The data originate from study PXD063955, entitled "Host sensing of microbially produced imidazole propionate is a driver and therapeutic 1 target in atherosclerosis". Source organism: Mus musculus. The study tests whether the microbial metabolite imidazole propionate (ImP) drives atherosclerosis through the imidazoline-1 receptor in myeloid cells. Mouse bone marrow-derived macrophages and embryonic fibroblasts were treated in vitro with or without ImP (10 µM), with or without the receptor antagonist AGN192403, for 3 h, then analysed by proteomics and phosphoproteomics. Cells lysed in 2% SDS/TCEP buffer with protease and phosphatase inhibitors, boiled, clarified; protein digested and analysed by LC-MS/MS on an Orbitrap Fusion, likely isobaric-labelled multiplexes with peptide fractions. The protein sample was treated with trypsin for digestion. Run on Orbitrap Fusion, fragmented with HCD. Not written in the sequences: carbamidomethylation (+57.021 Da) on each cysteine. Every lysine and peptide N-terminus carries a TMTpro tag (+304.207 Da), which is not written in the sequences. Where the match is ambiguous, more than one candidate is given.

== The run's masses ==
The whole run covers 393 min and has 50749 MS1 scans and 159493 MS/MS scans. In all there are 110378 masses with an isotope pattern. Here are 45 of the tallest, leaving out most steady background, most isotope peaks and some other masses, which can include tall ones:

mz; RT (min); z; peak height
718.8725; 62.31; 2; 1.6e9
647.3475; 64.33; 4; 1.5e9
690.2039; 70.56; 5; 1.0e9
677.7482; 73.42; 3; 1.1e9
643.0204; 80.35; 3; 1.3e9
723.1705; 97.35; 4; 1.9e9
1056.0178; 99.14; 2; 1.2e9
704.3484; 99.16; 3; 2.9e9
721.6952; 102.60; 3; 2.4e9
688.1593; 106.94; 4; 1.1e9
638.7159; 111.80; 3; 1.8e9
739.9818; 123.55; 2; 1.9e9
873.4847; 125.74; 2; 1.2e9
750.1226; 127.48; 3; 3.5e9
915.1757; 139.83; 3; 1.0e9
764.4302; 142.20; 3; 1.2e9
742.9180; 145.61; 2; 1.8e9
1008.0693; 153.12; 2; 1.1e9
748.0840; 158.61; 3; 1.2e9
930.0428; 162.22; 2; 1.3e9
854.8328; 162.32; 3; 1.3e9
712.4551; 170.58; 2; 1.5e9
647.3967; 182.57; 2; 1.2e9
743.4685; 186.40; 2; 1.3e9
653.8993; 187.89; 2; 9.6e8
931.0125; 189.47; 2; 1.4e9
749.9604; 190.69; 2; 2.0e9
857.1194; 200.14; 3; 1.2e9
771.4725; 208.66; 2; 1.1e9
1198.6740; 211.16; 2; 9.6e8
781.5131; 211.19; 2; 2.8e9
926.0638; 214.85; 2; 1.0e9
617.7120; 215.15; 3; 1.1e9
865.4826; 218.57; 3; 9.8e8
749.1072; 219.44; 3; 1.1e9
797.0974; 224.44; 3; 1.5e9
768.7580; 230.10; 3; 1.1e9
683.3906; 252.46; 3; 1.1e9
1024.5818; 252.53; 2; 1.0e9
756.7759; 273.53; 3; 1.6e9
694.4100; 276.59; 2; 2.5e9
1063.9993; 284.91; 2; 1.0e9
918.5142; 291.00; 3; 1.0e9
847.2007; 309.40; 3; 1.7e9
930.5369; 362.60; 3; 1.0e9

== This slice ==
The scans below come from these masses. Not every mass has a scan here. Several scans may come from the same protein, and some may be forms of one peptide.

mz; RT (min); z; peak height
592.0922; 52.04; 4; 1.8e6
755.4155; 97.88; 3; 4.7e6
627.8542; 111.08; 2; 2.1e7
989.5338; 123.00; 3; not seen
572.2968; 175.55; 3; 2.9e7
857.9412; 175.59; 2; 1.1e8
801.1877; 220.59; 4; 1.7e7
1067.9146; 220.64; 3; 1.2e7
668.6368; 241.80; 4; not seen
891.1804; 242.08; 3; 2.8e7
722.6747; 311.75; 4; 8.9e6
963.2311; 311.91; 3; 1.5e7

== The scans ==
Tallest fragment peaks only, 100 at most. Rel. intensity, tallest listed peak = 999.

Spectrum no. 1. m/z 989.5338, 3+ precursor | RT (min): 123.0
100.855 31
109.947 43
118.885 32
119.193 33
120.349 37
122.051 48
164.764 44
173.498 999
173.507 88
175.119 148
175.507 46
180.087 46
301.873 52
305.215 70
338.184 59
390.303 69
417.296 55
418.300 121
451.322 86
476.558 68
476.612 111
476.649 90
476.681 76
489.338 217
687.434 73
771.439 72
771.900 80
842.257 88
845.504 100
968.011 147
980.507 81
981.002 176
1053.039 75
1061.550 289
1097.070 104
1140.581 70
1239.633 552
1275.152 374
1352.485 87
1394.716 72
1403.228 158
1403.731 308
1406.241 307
Fragment ions: 175.119 y1 | 771.439 y7 | 771.900 y15²⁺ | 1061.550 y22²⁺ | 1097.070 y23²⁺ | 1140.581 y24²⁺ | 1239.633 y26²⁺ | 1275.152 y27²⁺ | 418.300 b1 | 489.338 b2 | 687.434 b4 | 845.504 b6 | 1053.039 y22-NH3²⁺ | 390.303 a1 | 305.215 tag ion
Candidate: LAPTSAPGPASVASSASGPERPSEAVLR
Probability correct: 90%
Close rivals: none

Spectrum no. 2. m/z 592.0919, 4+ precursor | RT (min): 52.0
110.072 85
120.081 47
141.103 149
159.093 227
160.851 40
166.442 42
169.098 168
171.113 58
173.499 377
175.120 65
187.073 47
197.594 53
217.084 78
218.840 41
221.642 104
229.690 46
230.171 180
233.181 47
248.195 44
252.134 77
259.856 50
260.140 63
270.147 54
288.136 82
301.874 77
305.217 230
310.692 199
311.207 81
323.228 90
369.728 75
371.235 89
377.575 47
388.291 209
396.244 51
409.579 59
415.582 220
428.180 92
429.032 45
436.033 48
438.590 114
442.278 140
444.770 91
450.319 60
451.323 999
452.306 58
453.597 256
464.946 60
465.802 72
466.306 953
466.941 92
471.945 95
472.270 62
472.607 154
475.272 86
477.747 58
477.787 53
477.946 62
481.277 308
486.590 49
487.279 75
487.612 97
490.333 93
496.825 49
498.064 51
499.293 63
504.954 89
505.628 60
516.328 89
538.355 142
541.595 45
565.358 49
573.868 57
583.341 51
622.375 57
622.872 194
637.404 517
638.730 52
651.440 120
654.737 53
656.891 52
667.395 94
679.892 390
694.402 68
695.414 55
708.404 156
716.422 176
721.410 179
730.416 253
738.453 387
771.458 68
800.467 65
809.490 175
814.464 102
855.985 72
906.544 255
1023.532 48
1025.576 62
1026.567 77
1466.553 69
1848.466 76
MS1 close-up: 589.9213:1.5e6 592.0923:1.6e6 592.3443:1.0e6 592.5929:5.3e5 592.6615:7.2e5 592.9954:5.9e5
Fragment ions: 451.323 y1 | 637.404 y2 | 738.453 y3 | 369.728 y3²⁺ | 809.490 y4 | 906.544 y5 | 442.278 b1 | 221.642 b1²⁺ | 499.293 b2 | 466.306 b3²⁺ | 311.207 b3³⁺ | 565.358 b5²⁺ | 622.872 b6²⁺ | 415.582 b6³⁺ | 679.892 b7²⁺ | 453.597 b7³⁺ | 730.416 b8²⁺ | 487.279 b8³⁺ | 814.464 b10²⁺ | 310.692 y2-NH3²⁺ | 396.244 y4-H2O²⁺ | 444.770 y5-H2O²⁺ | 721.410 b8-H2O²⁺ | 855.985 b11-H2O²⁺ | 141.103 int. PA-CO | 169.098 int. PA | 217.084 int. TD | 252.134 int. TPA-H2O | 260.140 int. TW-CO | 270.147 int. TPA | 288.136 int. TW | 428.180 int. PTDN | 490.333 int. GK | 110.072 imm. H | 159.093 imm. W | 305.217 tag ion | 487.612 b8³⁺ 13C
Candidate: HGKPTDNTPATWK
Probability correct: 99%
Close rivals: none

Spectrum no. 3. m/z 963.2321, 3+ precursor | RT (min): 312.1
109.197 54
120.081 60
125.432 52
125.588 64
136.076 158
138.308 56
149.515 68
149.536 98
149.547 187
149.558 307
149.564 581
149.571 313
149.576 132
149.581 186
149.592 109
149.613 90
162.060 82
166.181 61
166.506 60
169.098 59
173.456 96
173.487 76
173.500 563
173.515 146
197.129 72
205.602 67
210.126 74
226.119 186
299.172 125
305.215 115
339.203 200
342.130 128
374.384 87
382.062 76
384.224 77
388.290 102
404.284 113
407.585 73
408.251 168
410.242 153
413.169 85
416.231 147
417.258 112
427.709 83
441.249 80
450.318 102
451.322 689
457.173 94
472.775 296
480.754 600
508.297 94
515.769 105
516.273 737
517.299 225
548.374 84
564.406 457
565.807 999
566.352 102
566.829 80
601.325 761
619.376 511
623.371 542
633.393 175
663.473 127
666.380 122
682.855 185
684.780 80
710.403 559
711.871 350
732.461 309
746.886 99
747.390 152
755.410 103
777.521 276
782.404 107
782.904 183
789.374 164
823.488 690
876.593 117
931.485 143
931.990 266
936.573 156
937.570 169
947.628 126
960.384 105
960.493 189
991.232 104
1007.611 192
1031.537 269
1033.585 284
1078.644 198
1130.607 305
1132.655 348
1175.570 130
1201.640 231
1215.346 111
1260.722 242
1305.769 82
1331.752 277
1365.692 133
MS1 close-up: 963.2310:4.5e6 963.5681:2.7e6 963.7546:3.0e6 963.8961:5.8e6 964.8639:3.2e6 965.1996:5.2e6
Fragment ions: 451.322 y1 | 564.406 y2 | 663.473 y3 | 777.521 y4 | 876.593 y5 | 947.628 y6 | 633.393 b3 | 732.461 b4 | 1033.585 b7 | 1132.655 b8 | 1260.722 b9 | 1331.752 b10 | 305.215 tag ion
Candidate: NTLVTEAVQAPQLAAEAVNVIK
Probability correct: 99%
Close rivals: none

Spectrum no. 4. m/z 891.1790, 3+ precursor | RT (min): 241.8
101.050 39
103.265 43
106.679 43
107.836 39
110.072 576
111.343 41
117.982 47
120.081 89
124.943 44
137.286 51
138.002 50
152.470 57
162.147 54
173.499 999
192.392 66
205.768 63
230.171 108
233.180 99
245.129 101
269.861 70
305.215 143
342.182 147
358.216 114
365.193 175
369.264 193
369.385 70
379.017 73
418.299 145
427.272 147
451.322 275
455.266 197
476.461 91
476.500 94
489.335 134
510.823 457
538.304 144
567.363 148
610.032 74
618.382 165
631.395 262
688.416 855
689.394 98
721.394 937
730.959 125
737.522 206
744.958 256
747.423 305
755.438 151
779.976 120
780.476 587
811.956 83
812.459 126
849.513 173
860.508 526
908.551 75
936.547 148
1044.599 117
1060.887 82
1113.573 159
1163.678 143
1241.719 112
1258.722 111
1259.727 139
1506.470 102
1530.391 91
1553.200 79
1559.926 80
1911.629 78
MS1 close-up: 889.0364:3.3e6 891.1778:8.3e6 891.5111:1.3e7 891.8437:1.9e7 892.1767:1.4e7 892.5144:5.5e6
Fragment ions: 451.322 y1 | 849.513 y5 | 936.547 y6 | 1163.678 y8 | 418.299 b1 | 489.335 b2 | 618.382 b3 | 747.423 b4 | 860.508 b5 | 1044.599 b7 | 1258.722 b9 | 811.956 b12²⁺ | 1259.727 y9-NH3 | 689.394 b10-H2O²⁺ | 365.193 int. HLN | 110.072 imm. H | 305.215 tag ion | 812.459 b12²⁺ 13C
Candidate: LAEELPSLTHLNLSGNNLK
Probability correct: 99%
Close rivals: none

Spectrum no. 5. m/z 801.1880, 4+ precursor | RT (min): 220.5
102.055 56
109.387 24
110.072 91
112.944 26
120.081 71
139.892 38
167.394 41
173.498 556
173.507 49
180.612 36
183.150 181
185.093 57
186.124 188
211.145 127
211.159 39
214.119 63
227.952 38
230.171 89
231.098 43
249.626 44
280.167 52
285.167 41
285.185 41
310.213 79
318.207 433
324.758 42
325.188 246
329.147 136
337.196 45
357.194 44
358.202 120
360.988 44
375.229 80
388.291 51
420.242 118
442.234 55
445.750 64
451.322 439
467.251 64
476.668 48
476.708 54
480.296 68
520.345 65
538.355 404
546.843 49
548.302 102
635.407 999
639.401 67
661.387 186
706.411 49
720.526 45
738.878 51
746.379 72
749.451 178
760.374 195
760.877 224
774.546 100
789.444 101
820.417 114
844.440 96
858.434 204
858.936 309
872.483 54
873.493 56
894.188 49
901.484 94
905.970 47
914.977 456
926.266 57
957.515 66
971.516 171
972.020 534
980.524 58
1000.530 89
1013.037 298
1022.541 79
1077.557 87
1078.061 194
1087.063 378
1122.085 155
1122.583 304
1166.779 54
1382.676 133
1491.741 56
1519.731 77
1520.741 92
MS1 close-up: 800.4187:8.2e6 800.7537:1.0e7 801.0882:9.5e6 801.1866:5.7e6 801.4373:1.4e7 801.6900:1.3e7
Fragment ions: 451.322 y1 | 538.355 y2 | 635.407 y3 | 318.207 y3²⁺ | 749.451 y4 | 375.229 y4²⁺ | 480.296 y6²⁺ | 420.242 b1 | 548.302 b2 | 661.387 b3 | 789.444 b4 | 1382.676 b9 | 1519.731 b10 | 760.374 b10²⁺ | 858.434 b12²⁺ | 914.977 b13²⁺ | 971.516 b14²⁺ | 1122.085 b17²⁺ | 520.345 y2-H2O | 872.483 b5-H2O | 905.970 b13-H2O²⁺ | 1013.037 b15-H2O²⁺ | 1077.557 b16-H2O²⁺ | 1078.061 b16-NH3²⁺ | 1491.741 a10 | 183.150 int. PL-CO | 185.093 int. PS | 211.145 int. PL | 231.098 int. TE | 310.213 int. PVL | 325.188 int. PLN | 102.055 imm. E | 110.072 imm. H | 120.081 imm. F | 760.877 b10²⁺ 13C | 858.936 b12²⁺ 13C | 873.493 b5-H2O 13C | 1122.583 b17²⁺ 13C | 1520.741 b10 13C
Candidate: DQLQTFSEEHPVLLTEAPLNPSK
Probability correct: 99%
Close rivals: none

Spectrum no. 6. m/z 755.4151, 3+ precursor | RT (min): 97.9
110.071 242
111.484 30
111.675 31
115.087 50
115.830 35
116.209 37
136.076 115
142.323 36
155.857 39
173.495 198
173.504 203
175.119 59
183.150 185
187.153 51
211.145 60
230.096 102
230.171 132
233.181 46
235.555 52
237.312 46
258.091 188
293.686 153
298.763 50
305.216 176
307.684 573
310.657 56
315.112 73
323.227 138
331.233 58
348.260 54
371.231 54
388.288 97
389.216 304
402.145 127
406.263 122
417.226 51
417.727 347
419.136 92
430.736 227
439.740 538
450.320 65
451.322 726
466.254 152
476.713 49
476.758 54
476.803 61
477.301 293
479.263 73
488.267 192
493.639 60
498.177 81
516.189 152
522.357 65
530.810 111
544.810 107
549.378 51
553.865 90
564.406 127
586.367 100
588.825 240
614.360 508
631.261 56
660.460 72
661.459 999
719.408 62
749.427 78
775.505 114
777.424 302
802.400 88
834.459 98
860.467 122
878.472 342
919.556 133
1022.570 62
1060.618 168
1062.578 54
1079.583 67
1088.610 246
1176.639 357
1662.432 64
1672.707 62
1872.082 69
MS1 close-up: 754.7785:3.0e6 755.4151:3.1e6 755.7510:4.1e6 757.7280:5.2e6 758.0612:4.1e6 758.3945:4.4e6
Fragment ions: 451.322 y1 | 564.406 y2 | 661.459 y3 | 331.233 y3²⁺ | 775.505 y4 | 919.556 y6 | 1079.583 y7 | 1176.639 y8 | 588.825 y8²⁺ | 406.263 b1 | 477.301 b2 | 614.360 b3 | 307.684 b3²⁺ | 777.424 b4 | 389.216 b4²⁺ | 878.472 b5 | 439.740 b5²⁺ | 488.267 b6²⁺ | 1088.610 b7 | 544.810 b7²⁺ | 802.400 b12²⁺ | 860.467 b5-H2O | 430.736 b5-H2O²⁺ | 479.263 b6-H2O²⁺ | 586.367 a3 | 749.427 a4 | 1060.618 a7 | 183.150 int. PL-CO | 211.145 int. PL | 230.096 int. PC-CO | 258.091 int. PC | 315.112 int. PCG | 402.145 int. PCGS | 419.136 int. CGSN | 516.189 int. PCGSN | 110.071 imm. H | 136.076 imm. Y | 305.216 tag ion
Candidate: TAHYTPLPCGSNPLK
Probability correct: 99%
Close rivals: none

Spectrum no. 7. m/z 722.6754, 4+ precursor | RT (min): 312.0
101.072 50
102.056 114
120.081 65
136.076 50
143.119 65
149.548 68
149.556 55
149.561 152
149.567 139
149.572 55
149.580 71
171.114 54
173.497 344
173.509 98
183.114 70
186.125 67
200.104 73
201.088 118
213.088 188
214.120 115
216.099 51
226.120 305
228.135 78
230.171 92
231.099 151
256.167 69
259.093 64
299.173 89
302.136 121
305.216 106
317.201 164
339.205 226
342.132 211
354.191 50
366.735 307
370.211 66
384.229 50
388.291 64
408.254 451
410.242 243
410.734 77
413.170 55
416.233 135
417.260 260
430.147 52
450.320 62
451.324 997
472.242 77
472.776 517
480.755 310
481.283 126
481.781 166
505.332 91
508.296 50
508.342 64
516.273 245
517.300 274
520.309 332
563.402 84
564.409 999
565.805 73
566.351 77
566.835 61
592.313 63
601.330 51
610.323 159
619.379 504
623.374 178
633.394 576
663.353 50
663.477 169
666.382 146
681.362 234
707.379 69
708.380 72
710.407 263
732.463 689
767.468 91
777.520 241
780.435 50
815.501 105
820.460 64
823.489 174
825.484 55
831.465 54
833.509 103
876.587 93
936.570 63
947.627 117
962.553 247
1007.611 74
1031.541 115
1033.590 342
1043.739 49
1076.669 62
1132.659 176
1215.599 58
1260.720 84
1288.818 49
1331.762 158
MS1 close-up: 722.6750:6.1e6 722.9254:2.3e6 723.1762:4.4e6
Same neutral mass as scan 3, in a different charge state and at about the same time. Shared peaks include that scan's b9, b10, y1, y2, y3, y4, y5 and y6.
Fragment ions: 451.324 y1 | 564.409 y2 | 663.477 y3 | 777.520 y4 | 876.587 y5 | 947.627 y6 | 1076.669 y7 | 520.309 b2 | 633.394 b3 | 732.463 b4 | 833.509 b5 | 962.553 b6 | 1033.590 b7 | 1132.659 b8 | 1260.720 b9 | 1331.762 b10 | 815.501 b5-H2O | 256.167 int. LAA | 299.173 int. AVQ | 302.136 int. TEA | 339.205 int. PQL | 370.211 int. AVQA | 384.229 int. QLAA | 410.242 int. APQL | 481.283 int. PQLAA | 610.323 int. PQLAAE | 101.072 imm. Q | 102.056 imm. E | 305.216 tag ion
Candidate: NTLVTEAVQAPQLAAEAVNVIK
Probability correct: 99%
Close rivals: none

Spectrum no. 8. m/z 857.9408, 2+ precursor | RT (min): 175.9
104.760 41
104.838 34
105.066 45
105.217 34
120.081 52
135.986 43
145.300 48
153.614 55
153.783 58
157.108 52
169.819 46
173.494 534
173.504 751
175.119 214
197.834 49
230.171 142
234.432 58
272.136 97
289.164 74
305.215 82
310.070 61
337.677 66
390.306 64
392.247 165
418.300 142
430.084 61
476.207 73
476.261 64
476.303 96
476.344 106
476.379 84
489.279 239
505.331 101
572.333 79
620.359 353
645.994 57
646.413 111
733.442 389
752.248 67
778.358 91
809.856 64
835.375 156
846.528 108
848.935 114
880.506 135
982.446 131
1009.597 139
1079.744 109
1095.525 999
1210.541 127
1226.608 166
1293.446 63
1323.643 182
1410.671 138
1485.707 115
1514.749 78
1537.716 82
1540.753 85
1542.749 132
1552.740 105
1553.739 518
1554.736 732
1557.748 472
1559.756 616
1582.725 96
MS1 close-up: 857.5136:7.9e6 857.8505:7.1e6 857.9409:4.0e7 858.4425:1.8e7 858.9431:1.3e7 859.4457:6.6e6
Fragment ions: 175.119 y1 | 289.164 y2 | 489.279 y4 | 778.358 y6 | 835.375 y7 | 982.446 y8 | 1095.525 y9 | 1323.643 y11 | 392.247 b1 | 505.331 b2 | 620.359 b3 | 733.442 b4 | 880.506 b5 | 1226.608 b8 | 1540.753 b11 | 157.108 y1-H2O | 272.136 y2-NH3 | 848.935 precursor-H2O²⁺ | 120.081 imm. F | 305.215 tag ion
Candidate: SLDLFGCEVTNR
Probability correct: 99%
Close rivals: none

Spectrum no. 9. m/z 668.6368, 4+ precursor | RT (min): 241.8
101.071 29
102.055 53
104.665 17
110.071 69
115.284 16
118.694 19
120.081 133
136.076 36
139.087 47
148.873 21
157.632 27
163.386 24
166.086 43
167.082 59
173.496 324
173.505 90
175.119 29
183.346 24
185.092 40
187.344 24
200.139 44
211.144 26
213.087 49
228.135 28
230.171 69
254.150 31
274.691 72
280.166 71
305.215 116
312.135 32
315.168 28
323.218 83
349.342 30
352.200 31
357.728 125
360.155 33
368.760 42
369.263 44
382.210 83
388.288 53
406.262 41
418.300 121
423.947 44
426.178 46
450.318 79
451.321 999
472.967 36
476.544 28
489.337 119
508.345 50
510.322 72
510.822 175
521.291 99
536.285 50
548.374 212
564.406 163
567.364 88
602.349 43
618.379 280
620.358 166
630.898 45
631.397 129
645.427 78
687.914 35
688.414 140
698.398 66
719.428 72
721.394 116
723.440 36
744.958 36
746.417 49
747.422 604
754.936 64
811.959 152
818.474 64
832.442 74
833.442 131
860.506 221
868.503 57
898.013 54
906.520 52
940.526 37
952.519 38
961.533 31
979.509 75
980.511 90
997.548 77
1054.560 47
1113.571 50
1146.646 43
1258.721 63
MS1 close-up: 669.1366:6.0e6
The same neutral mass as scan 4, in a different charge state and at about the same time. Recurring here: that scan's b1, b2, b3, b4, b5, b9, b12²⁺ and y1.
Fragment ions: 451.321 y1 | 564.406 y2 | 906.520 y14²⁺ | 418.300 b1 | 489.337 b2 | 618.379 b3 | 747.422 b4 | 860.506 b5 | 1258.721 b9 | 698.398 b10²⁺ | 754.936 b11²⁺ | 811.959 b12²⁺ | 868.503 b13²⁺ | 940.526 b15²⁺ | 997.548 b16²⁺ | 1146.646 y8-NH3 | 898.013 y14-NH3²⁺ | 719.428 a4 | 167.082 int. PS-H2O | 185.092 int. PS | 200.139 int. LN-CO | 211.144 int. LP | 228.135 int. LN | 315.168 int. NLS | 352.200 int. LTH | 536.285 int. PSLTH | 102.055 imm. E | 110.071 imm. H | 305.215 tag ion
Candidate: LAEELPSLTHLNLSGNNLK
Probability correct: 99%
Close rivals: none

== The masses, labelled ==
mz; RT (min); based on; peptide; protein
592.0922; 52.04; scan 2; HGKPTDNTPATWK; Dkc1
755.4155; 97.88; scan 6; TAHYTPLPCGSNPLK; Dkc1
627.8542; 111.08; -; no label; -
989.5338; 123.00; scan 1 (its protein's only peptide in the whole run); LAPTSAPGPASVASSASGPERPSEAVLR; Akap17a (rests on one peptide)
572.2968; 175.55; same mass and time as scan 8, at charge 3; SLDLFGCEVTNR; Anp32b
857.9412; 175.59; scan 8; SLDLFGCEVTNR; Anp32b
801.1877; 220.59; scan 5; DQLQTFSEEHPVLLTEAPLNPSK; Actr1b
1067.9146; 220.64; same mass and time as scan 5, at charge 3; DQLQTFSEEHPVLLTEAPLNPSK; Actr1b
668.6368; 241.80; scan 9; LAEELPSLTHLNLSGNNLK; Anp32b
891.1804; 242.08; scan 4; LAEELPSLTHLNLSGNNLK; Anp32b
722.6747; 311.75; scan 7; NTLVTEAVQAPQLAAEAVNVIK; Dkc1
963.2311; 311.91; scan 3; NTLVTEAVQAPQLAAEAVNVIK; Dkc1

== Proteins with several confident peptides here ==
- Scans 2, 3, 6 and 7: 3 peptides of H/ACA ribonucleoprotein complex subunit DKC1 (Dkc1, Q9ESX5). These scans cover residues 66-80, 401-413 and 425-446 of its 509 residues.
- Scans 4, 8 and 9: 2 peptides of Acidic leucine-rich nuclear phosphoprotein 32 family member B (Anp32b, Q9EST5). These scans cover residues 83-101 and 117-128 of its 272 residues.